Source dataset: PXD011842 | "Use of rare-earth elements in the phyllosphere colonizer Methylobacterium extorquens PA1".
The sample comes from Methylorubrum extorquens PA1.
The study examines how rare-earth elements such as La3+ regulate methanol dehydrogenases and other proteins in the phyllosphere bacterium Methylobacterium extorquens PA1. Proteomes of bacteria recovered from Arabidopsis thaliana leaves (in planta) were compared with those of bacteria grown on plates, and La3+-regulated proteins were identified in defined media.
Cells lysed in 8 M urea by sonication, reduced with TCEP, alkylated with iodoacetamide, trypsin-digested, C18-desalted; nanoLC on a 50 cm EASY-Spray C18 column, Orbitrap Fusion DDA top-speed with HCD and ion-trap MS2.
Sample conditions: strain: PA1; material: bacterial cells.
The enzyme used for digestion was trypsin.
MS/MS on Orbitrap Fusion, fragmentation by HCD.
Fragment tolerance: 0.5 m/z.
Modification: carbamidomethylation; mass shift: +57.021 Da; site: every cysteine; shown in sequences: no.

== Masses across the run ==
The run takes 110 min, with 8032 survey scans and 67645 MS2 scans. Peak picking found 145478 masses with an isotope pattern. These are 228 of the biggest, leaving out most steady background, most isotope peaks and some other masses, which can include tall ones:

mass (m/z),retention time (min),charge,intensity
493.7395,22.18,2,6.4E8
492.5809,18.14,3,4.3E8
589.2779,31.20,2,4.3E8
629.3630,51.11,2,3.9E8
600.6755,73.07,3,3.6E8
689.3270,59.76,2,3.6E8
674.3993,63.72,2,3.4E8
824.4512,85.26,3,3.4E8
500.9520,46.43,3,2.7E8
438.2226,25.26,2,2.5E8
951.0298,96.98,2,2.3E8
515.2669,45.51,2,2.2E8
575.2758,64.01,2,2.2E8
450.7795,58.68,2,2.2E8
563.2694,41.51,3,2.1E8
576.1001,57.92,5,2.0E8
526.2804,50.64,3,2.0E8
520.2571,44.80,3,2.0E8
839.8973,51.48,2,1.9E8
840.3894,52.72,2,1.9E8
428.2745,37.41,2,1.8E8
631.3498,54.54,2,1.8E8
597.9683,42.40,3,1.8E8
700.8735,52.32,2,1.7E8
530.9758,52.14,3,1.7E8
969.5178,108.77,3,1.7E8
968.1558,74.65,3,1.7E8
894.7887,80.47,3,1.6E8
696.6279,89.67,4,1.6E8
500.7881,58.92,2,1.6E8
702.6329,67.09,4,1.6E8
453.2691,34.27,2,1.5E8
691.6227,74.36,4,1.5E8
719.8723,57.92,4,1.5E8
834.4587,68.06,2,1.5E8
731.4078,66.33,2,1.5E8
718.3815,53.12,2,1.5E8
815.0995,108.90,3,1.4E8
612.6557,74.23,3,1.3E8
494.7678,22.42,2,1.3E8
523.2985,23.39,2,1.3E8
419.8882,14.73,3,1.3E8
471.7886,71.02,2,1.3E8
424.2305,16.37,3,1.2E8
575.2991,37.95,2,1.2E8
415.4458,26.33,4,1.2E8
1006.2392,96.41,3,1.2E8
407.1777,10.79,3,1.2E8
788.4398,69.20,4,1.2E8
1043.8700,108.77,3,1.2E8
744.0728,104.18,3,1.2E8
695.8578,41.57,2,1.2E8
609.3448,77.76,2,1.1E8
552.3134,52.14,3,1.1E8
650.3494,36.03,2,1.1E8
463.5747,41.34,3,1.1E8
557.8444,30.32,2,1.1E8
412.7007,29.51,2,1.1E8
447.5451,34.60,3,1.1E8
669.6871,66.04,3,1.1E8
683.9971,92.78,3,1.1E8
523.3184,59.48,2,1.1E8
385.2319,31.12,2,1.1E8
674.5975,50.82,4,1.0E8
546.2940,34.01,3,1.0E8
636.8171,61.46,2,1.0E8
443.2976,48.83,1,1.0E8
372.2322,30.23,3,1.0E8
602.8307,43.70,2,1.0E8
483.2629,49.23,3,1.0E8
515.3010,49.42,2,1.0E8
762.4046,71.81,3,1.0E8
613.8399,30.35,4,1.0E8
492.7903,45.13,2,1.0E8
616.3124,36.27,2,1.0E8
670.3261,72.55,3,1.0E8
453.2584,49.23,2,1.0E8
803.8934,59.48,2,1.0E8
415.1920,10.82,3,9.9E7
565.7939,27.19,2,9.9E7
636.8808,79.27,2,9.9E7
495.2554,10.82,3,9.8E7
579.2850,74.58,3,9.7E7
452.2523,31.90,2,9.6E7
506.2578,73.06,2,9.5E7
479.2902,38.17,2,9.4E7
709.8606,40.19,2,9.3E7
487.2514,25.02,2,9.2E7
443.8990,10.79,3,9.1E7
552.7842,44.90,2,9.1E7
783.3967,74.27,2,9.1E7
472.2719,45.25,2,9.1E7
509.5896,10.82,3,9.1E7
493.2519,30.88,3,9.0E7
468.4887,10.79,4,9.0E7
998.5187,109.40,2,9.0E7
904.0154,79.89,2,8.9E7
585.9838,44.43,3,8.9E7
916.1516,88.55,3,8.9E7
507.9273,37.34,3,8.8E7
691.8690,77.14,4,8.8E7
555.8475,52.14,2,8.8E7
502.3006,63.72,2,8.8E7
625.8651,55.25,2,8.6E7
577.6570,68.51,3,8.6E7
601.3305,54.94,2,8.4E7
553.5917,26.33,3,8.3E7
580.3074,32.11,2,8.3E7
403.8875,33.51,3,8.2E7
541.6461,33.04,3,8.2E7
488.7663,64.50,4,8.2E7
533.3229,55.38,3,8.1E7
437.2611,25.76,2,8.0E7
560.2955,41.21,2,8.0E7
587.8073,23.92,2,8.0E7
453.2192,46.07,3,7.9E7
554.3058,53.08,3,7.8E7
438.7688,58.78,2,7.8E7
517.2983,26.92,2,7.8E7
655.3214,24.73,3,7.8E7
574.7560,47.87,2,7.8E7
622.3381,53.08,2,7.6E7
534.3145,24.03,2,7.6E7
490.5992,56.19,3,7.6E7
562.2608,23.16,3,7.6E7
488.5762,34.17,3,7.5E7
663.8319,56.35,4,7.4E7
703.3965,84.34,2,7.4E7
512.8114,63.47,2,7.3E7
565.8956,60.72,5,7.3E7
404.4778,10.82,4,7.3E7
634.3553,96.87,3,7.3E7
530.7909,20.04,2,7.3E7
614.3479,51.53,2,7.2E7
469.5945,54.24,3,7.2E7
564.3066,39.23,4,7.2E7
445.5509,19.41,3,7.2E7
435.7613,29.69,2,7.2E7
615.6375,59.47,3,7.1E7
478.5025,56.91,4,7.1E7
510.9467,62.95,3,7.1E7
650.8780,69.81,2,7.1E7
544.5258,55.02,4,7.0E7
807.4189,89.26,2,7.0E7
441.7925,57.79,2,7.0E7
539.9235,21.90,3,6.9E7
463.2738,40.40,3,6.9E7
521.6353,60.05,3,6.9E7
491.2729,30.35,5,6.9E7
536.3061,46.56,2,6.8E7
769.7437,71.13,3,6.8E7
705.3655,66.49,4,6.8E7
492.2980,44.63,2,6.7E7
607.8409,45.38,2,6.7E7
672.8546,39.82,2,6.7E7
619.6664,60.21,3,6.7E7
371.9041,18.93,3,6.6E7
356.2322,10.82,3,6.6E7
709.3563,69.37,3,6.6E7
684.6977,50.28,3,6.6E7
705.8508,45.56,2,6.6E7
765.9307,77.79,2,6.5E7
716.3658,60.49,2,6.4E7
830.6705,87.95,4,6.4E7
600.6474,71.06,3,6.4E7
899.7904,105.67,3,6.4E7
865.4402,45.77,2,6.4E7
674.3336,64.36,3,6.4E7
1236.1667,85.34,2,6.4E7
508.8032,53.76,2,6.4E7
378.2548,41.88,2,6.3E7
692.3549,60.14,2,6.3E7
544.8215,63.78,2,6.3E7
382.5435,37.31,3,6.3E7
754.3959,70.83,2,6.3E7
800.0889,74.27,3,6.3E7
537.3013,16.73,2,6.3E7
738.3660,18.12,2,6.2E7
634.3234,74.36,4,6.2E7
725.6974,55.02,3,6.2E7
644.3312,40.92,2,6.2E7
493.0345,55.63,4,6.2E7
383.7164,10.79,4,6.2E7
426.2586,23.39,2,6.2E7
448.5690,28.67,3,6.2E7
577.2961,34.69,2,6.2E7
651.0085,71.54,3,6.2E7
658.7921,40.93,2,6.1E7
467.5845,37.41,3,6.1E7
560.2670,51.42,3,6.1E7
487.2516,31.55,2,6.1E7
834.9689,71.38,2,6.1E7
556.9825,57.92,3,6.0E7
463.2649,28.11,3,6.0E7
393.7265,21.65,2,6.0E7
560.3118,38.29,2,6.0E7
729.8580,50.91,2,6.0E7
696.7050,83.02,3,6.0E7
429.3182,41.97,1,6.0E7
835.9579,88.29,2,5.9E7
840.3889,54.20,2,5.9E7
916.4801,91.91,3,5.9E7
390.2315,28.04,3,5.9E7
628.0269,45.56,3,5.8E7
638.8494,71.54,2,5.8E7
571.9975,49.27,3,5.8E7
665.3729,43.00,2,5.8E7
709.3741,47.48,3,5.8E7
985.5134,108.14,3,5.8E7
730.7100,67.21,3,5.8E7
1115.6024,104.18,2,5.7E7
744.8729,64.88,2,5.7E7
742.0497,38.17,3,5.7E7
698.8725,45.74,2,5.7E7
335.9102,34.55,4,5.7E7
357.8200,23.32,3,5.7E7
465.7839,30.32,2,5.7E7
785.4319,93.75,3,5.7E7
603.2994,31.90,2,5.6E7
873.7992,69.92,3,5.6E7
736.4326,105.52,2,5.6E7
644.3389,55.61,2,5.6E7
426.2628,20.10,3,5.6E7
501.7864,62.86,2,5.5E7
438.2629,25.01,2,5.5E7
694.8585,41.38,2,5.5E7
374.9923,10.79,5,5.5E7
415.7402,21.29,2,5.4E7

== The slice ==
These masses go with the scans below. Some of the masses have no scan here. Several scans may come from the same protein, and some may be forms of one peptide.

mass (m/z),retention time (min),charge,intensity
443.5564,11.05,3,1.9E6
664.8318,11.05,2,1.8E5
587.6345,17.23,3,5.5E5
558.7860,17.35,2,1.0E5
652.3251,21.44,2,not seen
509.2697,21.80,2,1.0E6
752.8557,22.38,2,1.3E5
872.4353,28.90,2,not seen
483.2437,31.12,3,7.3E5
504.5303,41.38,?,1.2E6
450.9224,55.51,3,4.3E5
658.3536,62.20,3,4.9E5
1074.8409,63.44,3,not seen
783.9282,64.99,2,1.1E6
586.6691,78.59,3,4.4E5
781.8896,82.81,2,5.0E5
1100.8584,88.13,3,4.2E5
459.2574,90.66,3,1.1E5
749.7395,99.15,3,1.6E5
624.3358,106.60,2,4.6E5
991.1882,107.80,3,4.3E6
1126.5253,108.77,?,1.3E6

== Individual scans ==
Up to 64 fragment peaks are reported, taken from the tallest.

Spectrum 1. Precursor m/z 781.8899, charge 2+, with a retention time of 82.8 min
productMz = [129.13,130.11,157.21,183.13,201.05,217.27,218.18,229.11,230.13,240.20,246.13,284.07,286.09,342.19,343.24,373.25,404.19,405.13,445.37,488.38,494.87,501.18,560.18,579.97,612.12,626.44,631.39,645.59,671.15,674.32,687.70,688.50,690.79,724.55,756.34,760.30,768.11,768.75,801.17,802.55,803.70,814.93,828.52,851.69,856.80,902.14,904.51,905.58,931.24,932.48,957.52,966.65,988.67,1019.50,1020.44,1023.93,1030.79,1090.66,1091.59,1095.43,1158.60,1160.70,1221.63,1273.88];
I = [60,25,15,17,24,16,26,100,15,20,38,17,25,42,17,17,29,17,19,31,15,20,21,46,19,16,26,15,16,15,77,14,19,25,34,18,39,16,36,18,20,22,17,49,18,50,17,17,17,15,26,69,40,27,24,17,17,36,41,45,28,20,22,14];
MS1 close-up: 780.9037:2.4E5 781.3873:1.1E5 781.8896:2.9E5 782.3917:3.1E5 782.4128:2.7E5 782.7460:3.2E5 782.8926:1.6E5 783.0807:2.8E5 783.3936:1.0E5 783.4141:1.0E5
First choice: VELMADCLAGVWAK, very strong
From: Zinc metallopeptidase (KEC54_23785, A0A1P8QPA7, Methylorubrum extorquens)
Labelled peaks:
ion	m/z
y1-H2O	129.13
a2 or y2-NH3	201.05
y2	218.18
b2	229.11
b3	342.19
y3	404.19
y5	560.18
y6	631.39
y8	904.51
y9	1019.50
y10	1090.66
y11	1221.63

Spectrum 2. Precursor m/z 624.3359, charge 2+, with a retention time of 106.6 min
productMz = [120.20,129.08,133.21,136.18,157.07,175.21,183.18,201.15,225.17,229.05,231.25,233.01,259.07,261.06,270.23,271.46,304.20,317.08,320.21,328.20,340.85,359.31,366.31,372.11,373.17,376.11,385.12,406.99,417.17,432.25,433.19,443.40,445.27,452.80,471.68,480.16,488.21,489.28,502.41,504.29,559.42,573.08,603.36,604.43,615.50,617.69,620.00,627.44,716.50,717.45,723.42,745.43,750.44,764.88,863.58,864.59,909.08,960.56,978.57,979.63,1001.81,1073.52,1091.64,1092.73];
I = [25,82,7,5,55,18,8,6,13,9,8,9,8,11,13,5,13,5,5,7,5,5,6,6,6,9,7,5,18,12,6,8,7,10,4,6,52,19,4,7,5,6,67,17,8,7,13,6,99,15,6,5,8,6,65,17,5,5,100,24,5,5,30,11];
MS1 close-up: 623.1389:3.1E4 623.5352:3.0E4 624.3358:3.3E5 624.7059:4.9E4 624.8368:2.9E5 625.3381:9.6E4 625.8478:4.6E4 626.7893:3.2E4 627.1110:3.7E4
First choice: GVLDFLDALER, very strong
From: Glycosyl transferase group 1 (Mchl_2912, B7KQI7, Methylorubrum extorquens)
Labelled peaks:
ion	m/z
Imm-F	120.20
a2	129.08
b2	157.07
y1	175.21
b3	270.23
y2	304.20
b4	385.12
y3	417.17
y7 2+	432.25
y4	488.21
y4 iso1	489.28
a5	504.29
y5	603.36
y5 iso1	604.43
parent-H2O 2+	615.50
b6-H2O	627.44
y6	716.50
y6 iso1	717.45
y7	863.58
y7 iso1	864.59
y8-H2O	960.56
y8	978.57
y8 iso1	979.63
y9	1091.64
y9 iso1	1092.73

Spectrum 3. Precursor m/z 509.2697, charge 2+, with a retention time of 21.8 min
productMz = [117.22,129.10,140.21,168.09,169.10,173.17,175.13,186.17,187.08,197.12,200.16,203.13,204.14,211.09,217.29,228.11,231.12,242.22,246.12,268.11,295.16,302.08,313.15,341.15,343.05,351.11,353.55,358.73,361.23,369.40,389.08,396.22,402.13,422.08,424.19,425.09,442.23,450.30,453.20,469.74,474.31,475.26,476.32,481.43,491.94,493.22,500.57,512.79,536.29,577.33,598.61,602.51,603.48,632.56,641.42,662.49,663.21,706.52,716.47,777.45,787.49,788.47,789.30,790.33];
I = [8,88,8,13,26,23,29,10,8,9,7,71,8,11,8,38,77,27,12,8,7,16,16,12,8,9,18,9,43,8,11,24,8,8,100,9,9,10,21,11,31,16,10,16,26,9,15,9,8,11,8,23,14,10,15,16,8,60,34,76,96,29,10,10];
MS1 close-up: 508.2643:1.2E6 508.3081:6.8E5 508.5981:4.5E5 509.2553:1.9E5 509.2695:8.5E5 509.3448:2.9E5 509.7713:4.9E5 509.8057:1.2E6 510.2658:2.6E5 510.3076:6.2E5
First choice: TEANQLSVR, very strong
From: Zinc metallopeptidase (KEC54_23785, A0A1P8QPA7, Methylorubrum extorquens)
Labelled peaks:
ion	m/z
y1	175.13
a2	203.13
b2	231.12
b3	302.08
y6 2+	358.73
y3	361.23
y4	474.31
parent-H2O 2+	500.57
y5	602.51
y6	716.47
y7	787.49
y7 iso1	788.47

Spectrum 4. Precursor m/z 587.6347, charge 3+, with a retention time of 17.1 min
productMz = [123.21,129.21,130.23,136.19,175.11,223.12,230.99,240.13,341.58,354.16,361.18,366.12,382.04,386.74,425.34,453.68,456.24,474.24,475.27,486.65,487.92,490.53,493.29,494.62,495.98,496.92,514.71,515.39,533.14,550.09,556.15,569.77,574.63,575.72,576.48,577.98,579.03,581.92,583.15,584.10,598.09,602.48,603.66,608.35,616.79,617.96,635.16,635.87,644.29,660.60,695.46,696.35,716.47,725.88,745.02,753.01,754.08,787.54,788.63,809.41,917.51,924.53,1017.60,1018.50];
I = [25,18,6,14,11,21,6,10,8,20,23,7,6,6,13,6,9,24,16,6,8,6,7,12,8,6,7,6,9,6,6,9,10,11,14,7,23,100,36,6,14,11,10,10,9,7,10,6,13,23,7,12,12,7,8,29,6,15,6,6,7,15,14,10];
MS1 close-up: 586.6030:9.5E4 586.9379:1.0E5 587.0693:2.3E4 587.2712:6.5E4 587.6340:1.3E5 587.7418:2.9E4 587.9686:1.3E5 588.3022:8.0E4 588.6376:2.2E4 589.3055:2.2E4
Compared with scan 3, the neutral mass is about 743.36 Da heavier. The peaks in common include scan 3's y1, y3, y4, y5, y6 and y7.
First choice: QQNASSKTEANQLSVR, very strong
From: Zinc metallopeptidase (KEC54_23785, A0A1P8QPA7, Methylorubrum extorquens)
Labelled peaks:
ion	m/z
y1	175.11
b2-NH3	240.13
b3-NH3	354.16
y3	361.18
y4	474.24
b9 2+	487.92
parent-H2O 3+	581.92
y5	602.48
y11 2+	616.79
b12 2+	644.29
y12 2+	660.60
y13 2+	696.35
y6	716.47
y14 2+	753.01
y7	787.54
y7 iso1	788.63
y9	1017.60
y9 iso1	1018.50

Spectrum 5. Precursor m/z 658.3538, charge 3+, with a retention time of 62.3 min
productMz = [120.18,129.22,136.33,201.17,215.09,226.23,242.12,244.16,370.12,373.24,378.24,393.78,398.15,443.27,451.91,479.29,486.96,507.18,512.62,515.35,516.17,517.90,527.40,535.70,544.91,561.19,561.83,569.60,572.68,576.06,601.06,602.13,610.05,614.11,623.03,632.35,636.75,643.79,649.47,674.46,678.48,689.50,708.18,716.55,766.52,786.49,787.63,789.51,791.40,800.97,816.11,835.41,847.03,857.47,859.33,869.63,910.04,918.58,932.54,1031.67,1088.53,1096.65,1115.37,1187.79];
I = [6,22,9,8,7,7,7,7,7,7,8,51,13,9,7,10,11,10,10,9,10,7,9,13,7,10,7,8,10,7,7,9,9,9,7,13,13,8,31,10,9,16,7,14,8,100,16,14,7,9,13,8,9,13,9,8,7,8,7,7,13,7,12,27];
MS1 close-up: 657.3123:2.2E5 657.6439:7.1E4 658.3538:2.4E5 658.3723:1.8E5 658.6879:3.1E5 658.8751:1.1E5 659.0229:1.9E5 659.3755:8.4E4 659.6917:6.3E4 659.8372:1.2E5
First choice: LGSDPTRFTIVPGAVDTAR, strong
From: Glycosyl transferase group 1 (Mchl_2912, B7KQI7, Methylorubrum extorquens)
Labelled peaks:
ion	m/z
Imm-F	120.18
b4	373.24
y8 2+	393.78
y9 2+	443.27
b9-H2O 2+	479.29
b10 2+	544.91
y5	561.19
y6	632.35
y7	689.50
y8	786.49
y8 iso1	787.63
y15 2+	800.97
b8-NH3	857.47
b10	1088.53
b11	1187.79

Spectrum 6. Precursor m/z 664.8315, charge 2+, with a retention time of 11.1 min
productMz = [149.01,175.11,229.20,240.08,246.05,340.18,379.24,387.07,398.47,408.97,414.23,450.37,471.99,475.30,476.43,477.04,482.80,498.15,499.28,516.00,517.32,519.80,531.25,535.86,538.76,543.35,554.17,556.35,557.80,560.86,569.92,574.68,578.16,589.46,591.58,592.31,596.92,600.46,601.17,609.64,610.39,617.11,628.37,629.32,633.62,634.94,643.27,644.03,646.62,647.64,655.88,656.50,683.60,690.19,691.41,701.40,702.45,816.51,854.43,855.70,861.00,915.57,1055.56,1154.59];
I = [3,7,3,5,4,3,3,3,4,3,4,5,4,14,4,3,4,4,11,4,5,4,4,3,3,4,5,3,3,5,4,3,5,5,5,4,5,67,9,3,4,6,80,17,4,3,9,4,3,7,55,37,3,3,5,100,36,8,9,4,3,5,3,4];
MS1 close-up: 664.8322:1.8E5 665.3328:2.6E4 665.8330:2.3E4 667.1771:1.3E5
First choice: EQRVDPETQAR, very strong
From: Zinc metallopeptidase (KEC54_23785, A0A1P8QPA7, Methylorubrum extorquens)
Labelled peaks:
ion	m/z
y1	175.11
y2-NH3	229.20
b2-H2O	240.08
y2	246.05
b3	414.23
y4	475.30
y4 iso1	476.43
y10 2+	600.46
b5-H2O	610.39
b5	628.37
b5 iso1	629.32
parent-H2O 2+	655.88
y6	701.40
y6 iso1	702.45
y7	816.51
b7	854.43
y8	915.57
a9	1055.56
b10	1154.59

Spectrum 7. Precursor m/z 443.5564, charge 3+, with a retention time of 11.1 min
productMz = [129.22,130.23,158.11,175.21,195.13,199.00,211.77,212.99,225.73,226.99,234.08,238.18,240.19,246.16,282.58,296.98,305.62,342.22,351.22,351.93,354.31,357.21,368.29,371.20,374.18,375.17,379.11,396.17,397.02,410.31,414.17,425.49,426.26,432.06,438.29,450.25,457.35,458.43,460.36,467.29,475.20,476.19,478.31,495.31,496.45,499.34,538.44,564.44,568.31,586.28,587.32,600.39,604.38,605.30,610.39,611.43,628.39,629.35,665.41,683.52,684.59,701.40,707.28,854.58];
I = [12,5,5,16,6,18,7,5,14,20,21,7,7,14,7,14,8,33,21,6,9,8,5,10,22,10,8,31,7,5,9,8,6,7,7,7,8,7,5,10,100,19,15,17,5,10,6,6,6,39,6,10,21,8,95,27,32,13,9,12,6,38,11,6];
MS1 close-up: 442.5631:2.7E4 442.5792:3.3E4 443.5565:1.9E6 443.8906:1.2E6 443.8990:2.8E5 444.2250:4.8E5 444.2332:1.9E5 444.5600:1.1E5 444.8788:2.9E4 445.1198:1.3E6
Same neutral mass as scan 6, in a different charge state and at about the same time. The peaks in common include scan 6's b3, b5, b7, y1, y2, y4, y6 and y10 2+.
First choice: EQRVDPETQAR, very strong
From: Zinc metallopeptidase (KEC54_23785, A0A1P8QPA7, Methylorubrum extorquens)
Labelled peaks:
ion	m/z
y1-NH3	158.11
y1	175.21
y4 2+	238.18
b2-H2O	240.19
y2	246.16
y6-H2O 2+	342.22
y6 2+	351.22
b6-H2O 2+	354.31
y3-NH3	357.21
y3	374.18
b3-H2O	396.17
b3-H2O iso1	397.02
b3	414.17
y4-H2O	457.35
y4	475.20
y4 iso1	476.19
b8 2+	478.31
b4-H2O	495.31
b4-H2O iso1	496.45
y10 2+	600.39
y5	604.38
y5 iso1	605.30
b5	628.39
b5 iso1	629.35
y6	701.40
b7	854.58

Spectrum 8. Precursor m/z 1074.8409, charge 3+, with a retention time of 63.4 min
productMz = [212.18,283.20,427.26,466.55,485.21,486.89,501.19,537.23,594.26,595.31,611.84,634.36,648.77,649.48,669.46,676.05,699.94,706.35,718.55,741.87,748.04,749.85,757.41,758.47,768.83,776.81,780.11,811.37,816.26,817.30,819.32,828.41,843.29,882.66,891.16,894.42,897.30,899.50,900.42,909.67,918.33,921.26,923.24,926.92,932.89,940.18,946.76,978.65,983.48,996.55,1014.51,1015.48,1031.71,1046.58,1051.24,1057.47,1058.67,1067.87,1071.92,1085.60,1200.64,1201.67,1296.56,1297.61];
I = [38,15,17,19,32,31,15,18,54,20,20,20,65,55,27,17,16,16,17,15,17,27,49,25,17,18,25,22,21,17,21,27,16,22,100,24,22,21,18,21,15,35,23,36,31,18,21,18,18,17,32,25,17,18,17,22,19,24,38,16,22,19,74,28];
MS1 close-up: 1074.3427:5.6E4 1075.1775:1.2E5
First choice: ELPSPYSANVQGAQPTTANPNADAAYGAYQR, strong
From: Sel1 repeat family protein (KEC54_13315, A0AAX3WPY2, Methylorubrum extorquens)
Labelled peaks:
ion	m/z
b4	427.26
y4	537.23
y5	594.26
y5 iso1	595.31
y12 2+	648.77
y6	757.41
y6 iso1	758.47
y7-NH3	811.37
y7	828.41
y17 2+	891.16
y8	899.50
y9	1014.51
y9 iso1	1015.48
y10	1085.60
y12	1296.56

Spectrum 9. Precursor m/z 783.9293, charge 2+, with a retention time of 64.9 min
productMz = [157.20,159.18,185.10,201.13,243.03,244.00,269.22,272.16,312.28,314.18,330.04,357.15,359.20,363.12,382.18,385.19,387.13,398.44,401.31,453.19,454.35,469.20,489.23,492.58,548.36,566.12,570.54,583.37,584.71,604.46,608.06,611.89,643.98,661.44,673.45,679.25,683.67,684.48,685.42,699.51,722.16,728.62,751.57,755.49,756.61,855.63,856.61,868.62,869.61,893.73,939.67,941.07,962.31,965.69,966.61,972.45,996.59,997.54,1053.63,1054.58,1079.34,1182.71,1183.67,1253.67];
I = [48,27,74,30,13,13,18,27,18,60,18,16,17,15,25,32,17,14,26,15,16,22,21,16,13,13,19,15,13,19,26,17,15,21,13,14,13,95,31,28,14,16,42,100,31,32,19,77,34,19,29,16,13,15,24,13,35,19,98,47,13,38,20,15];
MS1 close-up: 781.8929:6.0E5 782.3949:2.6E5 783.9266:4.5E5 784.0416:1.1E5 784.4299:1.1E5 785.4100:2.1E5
First choice: ALEAEGGALAPVELAR, very strong
From: Nucleoside triphosphate pyrophosphatase (maf, A0AAX3WJJ6, Methylorubrum extorquens)
Labelled peaks:
ion	m/z
a2	157.20
b2	185.10
b3	314.18
y3	359.20
b4	385.19
y6	684.48
y6 iso1	685.42
b8	699.51
y7	755.49
y7 iso1	756.61
y8	868.62
y8 iso1	869.61
y9	939.67
y10	996.59
y10 iso1	997.54
y11	1053.63
y11 iso1	1054.58
y12	1182.71
y12 iso1	1183.67
y13	1253.67

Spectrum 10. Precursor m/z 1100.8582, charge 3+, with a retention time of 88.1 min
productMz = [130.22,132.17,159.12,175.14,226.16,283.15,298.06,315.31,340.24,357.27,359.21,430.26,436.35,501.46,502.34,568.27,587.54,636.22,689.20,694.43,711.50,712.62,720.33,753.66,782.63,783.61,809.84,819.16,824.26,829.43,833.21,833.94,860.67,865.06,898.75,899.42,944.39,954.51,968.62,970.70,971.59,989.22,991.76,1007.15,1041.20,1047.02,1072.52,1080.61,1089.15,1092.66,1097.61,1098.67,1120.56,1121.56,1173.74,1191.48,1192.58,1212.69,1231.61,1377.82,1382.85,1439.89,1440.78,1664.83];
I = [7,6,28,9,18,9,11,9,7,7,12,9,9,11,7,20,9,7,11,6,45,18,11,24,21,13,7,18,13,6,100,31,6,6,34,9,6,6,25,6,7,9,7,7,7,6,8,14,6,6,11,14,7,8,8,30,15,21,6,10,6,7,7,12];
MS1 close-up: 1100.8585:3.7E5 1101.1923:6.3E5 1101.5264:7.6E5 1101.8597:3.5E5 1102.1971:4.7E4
First choice: EAGPEHVDGDLAWQMPQGGIDEGEAPLAAALR, very strong
From: RNA pyrophosphohydrolase (rppH, B7L2B6, Methylorubrum extorquens)
Labelled peaks:
ion	m/z
Imm-W	159.12
y1	175.14
y3	359.21
y4	430.26
y5	501.46
b13 2+	689.20
y7-NH3	694.43
y7	711.50
y7 iso1	712.62
b7	720.33
b14 2+	753.66
y8	782.63
y8 iso1	783.61
b15 2+	819.16
y17 2+	833.21
y18 2+	898.75
y10	968.62
y11-NH3	1080.61
y11	1097.61
b11	1120.56
b12	1191.48
b12 iso1	1192.58
y12	1212.69
y14	1382.85
y15	1439.89
y15 iso1	1440.78
y17	1664.83

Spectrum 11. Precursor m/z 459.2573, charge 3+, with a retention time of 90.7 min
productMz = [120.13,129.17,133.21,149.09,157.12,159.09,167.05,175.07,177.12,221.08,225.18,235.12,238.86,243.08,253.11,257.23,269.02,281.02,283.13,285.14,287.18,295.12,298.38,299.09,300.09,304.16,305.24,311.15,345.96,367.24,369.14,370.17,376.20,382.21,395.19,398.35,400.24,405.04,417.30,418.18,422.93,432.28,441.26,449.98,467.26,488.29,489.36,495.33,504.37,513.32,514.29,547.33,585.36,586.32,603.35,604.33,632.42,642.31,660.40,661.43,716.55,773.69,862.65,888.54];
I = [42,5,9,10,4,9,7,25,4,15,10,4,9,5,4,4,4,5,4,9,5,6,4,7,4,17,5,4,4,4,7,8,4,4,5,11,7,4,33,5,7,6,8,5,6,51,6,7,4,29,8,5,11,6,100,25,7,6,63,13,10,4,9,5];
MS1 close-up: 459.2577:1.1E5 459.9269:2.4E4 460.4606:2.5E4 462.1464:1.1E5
Against scan 2, the neutral mass is about 128.09 Da heavier. The peaks in common include scan 2's y1, y2, y3, y4, y5, y6 and y7 2+. Shifted by that mass: that scan's b2 to 285.14 (b3 here), b3 to 398.35 (b4 here), b4 to 513.32 (b5 here).
First choice: KGVLDFLDALER, very strong
From: Glycosyl transferase group 1 (Mchl_2912, B7KQI7, Methylorubrum extorquens)
Labelled peaks:
ion	m/z
Imm-F	120.13
y1-H2O	157.12
y1	175.07
b3	285.14
y2-NH3	287.18
y2	304.16
b4	398.35
y3-NH3	400.24
y3	417.30
y3 iso1	418.18
y7 2+	432.28
y4	488.29
y4 iso1	489.36
b5-H2O	495.33
b5	513.32
b5 iso1	514.29
y5-H2O	585.36
y5	603.35
y5 iso1	604.33
b6	660.40
b6 iso1	661.43
y6	716.55
b8	888.54

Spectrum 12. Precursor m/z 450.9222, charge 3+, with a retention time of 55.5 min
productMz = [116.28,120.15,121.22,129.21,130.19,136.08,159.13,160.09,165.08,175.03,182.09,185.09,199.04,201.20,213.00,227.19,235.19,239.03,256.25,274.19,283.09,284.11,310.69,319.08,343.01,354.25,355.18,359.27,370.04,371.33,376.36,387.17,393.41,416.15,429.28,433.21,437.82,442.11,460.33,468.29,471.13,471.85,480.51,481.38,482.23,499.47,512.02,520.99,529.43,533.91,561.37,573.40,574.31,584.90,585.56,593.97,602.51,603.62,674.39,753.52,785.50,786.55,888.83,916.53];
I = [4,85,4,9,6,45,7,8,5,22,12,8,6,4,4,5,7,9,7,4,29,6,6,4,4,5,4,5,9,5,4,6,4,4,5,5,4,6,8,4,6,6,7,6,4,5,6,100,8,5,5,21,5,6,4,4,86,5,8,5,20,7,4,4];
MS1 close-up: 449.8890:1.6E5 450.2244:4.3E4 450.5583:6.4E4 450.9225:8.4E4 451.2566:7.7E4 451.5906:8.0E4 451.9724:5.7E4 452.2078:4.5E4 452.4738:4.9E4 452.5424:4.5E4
First choice: FYVRPDLTAIR, very strong
From: Helicase C-terminal domain-containing protein (TK0001_5421, A0A2N9AXD7, Methylorubrum extorquens)
Labelled peaks:
ion	m/z
Imm-F	120.15
Imm-Y	136.08
y1	175.03
a2	283.09
y3	359.27
y7 2+	393.41
y4	460.33
y9 2+	520.99
y5	573.40
y5 iso1	574.31
y10 2+	602.51
y7	785.50
y7 iso1	786.55

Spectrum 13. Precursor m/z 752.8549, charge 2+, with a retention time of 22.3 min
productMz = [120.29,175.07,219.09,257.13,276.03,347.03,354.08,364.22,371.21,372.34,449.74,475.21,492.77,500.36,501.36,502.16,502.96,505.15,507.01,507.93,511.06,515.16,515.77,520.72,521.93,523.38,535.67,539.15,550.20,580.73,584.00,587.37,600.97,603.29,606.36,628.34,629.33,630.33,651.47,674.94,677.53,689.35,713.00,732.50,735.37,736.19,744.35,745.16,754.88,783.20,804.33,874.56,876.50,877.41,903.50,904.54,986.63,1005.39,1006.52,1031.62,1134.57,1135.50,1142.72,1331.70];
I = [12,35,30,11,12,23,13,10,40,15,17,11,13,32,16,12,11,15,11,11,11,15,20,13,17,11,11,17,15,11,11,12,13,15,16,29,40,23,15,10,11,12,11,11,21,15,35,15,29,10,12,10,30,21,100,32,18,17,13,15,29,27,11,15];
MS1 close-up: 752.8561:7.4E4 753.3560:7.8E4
First choice: FQAEREDEEPVR, very strong
From: Glycosyl transferase group 1 (Mchl_2912, B7KQI7, Methylorubrum extorquens)
Labelled peaks:
ion	m/z
y1	175.07
y2-NH3	257.13
b2	276.03
b3	347.03
y3	371.21
y4	500.36
y5	629.33
y6	744.35
y6 iso1	745.16
b7	876.50
b7 iso1	877.41
b8	1005.39
b8 iso1	1006.52
b9	1134.57

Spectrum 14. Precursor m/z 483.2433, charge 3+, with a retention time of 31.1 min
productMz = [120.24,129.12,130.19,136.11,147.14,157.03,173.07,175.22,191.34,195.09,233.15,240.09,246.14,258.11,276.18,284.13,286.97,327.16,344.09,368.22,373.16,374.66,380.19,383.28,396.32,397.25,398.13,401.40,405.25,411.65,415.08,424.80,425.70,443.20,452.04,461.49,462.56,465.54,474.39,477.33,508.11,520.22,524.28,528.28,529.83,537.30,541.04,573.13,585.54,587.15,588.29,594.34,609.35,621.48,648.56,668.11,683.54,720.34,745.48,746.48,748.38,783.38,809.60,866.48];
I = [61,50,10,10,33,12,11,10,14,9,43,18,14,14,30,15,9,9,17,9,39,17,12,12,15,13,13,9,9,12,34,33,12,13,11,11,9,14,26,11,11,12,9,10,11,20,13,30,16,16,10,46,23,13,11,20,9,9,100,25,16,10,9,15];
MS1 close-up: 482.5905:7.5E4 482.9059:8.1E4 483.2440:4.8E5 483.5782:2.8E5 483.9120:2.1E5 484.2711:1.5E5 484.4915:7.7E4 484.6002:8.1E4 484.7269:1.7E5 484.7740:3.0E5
First choice: LFNGDGVPKDETR, very strong
From: Sel1 repeat family protein (KEC54_13315, A0AAX3WPY2, Methylorubrum extorquens)
Labelled peaks:
ion	m/z
Imm-F	120.24
y1	175.22
a2	233.15
y2-H2O	258.11
y2	276.18
y6 2+	373.16
y3	405.25
y4	520.22
y10 2+	537.30
y11 2+	594.34
y12 2+	668.11
y6	745.48
y6 iso1	746.48

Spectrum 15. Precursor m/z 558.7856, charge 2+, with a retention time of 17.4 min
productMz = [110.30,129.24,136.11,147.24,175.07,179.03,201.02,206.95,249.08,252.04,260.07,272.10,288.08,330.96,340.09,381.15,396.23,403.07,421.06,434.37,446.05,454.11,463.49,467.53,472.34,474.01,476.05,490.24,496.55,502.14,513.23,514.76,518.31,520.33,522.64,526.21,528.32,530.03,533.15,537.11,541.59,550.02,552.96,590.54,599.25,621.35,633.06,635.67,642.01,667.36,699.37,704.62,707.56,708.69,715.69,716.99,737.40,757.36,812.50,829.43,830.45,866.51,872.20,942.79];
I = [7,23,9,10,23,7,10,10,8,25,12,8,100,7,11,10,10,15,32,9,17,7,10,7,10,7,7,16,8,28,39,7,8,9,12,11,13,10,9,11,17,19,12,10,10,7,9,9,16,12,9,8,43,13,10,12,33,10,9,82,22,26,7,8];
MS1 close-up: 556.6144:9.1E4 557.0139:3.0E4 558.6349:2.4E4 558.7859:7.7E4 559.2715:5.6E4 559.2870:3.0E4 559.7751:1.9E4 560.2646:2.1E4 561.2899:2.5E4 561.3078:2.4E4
First choice: RVVEDDDLR, strong
From: Glycosyl transferase group 1 (Mchl_2912, B7KQI7, Methylorubrum extorquens)
Labelled peaks:
ion	m/z
a1	129.24
y1	175.07
y2	288.08
y3	403.07
y4	518.31
parent-H2O 2+	550.02
b5	599.25
y5	633.06
b7	829.43
b7 iso1	830.45

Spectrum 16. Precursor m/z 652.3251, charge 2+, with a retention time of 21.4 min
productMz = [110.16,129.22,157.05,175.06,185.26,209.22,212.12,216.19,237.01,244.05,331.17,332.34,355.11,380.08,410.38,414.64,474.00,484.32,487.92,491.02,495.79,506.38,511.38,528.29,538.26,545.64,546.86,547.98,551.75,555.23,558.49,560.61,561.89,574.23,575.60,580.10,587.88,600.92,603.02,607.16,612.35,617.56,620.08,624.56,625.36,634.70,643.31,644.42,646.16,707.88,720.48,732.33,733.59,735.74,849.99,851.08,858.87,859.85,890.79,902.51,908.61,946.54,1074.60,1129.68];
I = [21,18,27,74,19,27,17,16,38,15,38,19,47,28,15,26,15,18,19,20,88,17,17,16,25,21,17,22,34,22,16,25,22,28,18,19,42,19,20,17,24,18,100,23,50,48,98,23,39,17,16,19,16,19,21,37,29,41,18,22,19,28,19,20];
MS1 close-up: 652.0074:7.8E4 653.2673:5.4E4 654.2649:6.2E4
First choice: LAEAGLEECRR, very strong
From: Glycosyl transferase group 1 (Mchl_2912, B7KQI7, Methylorubrum extorquens)
Labelled peaks:
ion	m/z
a2 or y1-H2O	157.05
y1	175.06
b2	185.26
y2	331.17
y3	491.02
y8 2+	495.79
b6	555.23
y4	620.08
parent-H2O 2+	643.31
y5-NH3	732.33
b10	1129.68

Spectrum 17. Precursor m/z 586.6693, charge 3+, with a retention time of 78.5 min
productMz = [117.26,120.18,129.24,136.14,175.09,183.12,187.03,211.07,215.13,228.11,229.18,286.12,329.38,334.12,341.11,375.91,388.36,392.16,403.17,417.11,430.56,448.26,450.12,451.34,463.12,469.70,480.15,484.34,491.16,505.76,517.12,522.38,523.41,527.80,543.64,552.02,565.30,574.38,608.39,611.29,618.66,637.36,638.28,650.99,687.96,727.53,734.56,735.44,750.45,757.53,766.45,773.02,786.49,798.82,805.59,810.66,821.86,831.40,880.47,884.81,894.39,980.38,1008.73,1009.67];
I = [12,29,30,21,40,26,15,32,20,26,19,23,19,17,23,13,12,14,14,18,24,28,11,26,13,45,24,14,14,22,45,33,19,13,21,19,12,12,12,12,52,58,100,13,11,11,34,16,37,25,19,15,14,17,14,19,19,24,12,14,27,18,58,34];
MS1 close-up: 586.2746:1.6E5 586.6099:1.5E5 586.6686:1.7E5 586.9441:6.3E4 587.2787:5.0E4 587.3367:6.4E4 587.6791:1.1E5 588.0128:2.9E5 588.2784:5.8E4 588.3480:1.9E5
First choice: LTLRPLDAGAIDAYLR, very strong
From: Nucleoside triphosphate pyrophosphatase (maf, A0AAX3WJJ6, Methylorubrum extorquens)
Labelled peaks:
ion	m/z
Imm-Y	136.14
y1	175.09
b2	215.13
y6 2+	375.91
y3	451.34
b9 2+	469.70
b4	484.34
y4	522.38
b12 2+	618.66
y5	637.36
y12 2+	638.28
y6	750.45
b10	1008.73
b10 iso1	1009.67

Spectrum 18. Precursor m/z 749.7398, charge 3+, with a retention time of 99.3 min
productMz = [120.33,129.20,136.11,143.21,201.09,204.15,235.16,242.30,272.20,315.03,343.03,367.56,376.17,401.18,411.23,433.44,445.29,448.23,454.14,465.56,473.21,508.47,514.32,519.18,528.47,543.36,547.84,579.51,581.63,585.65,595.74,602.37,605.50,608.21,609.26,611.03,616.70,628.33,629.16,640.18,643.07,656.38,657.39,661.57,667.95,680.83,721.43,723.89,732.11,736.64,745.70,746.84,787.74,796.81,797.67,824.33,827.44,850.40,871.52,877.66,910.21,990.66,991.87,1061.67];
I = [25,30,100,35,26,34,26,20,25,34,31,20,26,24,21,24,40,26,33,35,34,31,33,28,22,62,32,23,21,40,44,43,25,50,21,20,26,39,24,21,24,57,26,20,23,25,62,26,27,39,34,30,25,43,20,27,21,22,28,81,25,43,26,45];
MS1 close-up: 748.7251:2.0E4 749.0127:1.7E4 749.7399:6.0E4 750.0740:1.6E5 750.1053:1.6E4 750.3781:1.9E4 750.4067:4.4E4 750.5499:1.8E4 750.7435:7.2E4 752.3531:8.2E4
First choice: AAAEAEIPAAQYALGVLYLQGK, very strong
From: Sel1 repeat family protein (KEC54_13315, A0AAX3WPY2, Methylorubrum extorquens)
Labelled peaks:
ion	m/z
y1-H2O	129.20
Imm-Y	136.11
b2	143.21
y2	204.15
y4	445.29
b6	543.36
b7	656.38
b7 iso1	657.39
y6	721.43
y15 2+	796.81
b9	824.33
y8	877.66
y9	990.66
y10	1061.67

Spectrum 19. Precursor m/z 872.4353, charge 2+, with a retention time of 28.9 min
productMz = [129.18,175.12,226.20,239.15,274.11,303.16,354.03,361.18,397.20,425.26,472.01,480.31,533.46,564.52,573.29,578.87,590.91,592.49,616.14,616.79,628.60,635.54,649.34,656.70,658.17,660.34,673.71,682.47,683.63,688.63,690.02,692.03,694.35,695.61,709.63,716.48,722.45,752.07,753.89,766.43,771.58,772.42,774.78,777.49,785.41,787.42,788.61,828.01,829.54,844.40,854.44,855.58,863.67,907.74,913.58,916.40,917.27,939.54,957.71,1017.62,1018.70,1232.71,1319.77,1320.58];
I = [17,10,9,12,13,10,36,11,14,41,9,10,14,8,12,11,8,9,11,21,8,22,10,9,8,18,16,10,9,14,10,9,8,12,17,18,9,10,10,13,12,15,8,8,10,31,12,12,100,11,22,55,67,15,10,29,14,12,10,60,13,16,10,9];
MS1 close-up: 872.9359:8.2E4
Compared with scan 4, the neutral mass is about 17.03 Da lighter. Shared peaks include scan 4's y1, y3, y6, y7, y9 and y12 2+.
First choice: (-17.03)-QQNASSKTEANQLSVR, very strong
From: Zinc metallopeptidase (KEC54_23785, A0A1P8QPA7, Methylorubrum extorquens)
Labelled peaks:
ion	m/z
y1	175.12
y2	274.11
b3	354.03
y3	361.18
a4	397.20
b4	425.26
y10 2+	573.29
y12 2+	660.34
y6	716.48
y7	787.42
y7 iso1	788.61
parent-H2O 2+	863.67
y8	916.40
y8 iso1	917.27
b9-H2O	939.54
y9	1017.62
y9 iso1	1018.70
y11	1232.71
y12	1319.77
y12 iso1	1320.58

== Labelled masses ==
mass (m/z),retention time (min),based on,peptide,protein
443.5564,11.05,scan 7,EQRVDPETQAR,Zinc metallopeptidase (A0A1P8QPA7)
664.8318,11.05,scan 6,EQRVDPETQAR,Zinc metallopeptidase (A0A1P8QPA7)
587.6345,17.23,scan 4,QQNASSKTEANQLSVR,Zinc metallopeptidase (A0A1P8QPA7)
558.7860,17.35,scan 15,RVVEDDDLR,Glycosyl transferase group 1 (B7KQI7)
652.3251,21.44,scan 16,LAEAGLEECRR,Glycosyl transferase group 1 (B7KQI7)
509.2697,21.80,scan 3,TEANQLSVR,Zinc metallopeptidase (A0A1P8QPA7)
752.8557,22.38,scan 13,FQAEREDEEPVR,Glycosyl transferase group 1 (B7KQI7)
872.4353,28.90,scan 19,(-17.03)-QQNASSKTEANQLSVR,Zinc metallopeptidase (A0A1P8QPA7)
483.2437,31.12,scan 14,LFNGDGVPKDETR,Sel1 repeat family protein (A0AAX3WPY2)
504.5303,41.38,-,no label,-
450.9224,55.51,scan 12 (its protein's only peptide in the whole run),FYVRPDLTAIR,Helicase C-terminal domain-containing protein (A0A2N9AXD7) (rests on one peptide)
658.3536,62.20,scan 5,LGSDPTRFTIVPGAVDTAR,Glycosyl transferase group 1 (B7KQI7)
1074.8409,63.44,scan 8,ELPSPYSANVQGAQPTTANPNADAAYGAYQR,Sel1 repeat family protein (A0AAX3WPY2)
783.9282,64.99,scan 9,ALEAEGGALAPVELAR,maf
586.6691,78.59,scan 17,LTLRPLDAGAIDAYLR,maf
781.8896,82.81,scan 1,VELMADCLAGVWAK,Zinc metallopeptidase (A0A1P8QPA7)
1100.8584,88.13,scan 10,EAGPEHVDGDLAWQMPQGGIDEGEAPLAAALR,rppH
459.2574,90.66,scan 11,KGVLDFLDALER,Glycosyl transferase group 1 (B7KQI7)
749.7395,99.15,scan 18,AAAEAEIPAAQYALGVLYLQGK,Sel1 repeat family protein (A0AAX3WPY2)
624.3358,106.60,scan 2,GVLDFLDALER,Glycosyl transferase group 1 (B7KQI7)
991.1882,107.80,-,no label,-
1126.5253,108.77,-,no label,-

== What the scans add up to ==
- Scans 1, 3, 4, 6, 7 and 19: 4 peptides of Zinc metallopeptidase (KEC54_23785, A0A1P8QPA7, Methylorubrum extorquens). These scans cover residues 70-80 and 198-227 of its 301 residues.
- Scans 2, 5, 11, 13, 15 and 16: 6 peptides of Glycosyl transferase group 1 (Mchl_2912, B7KQI7, Methylorubrum extorquens). These scans cover residues 172-190, 197-208, 219-230, 345-353 and 356-366 of its 412 residues.
- Scans 8, 14 and 18: 3 peptides of Sel1 repeat family protein (KEC54_13315, A0AAX3WPY2, Methylorubrum extorquens). These scans cover residues 85-115, 236-257 and 289-301 of its 382 residues.
- Scans 9 and 17: 2 peptides of Nucleoside triphosphate pyrophosphatase (maf, A0AAX3WJJ6, Methylorubrum extorquens). These scans cover residues 44-59 and 136-151 of its 204 residues.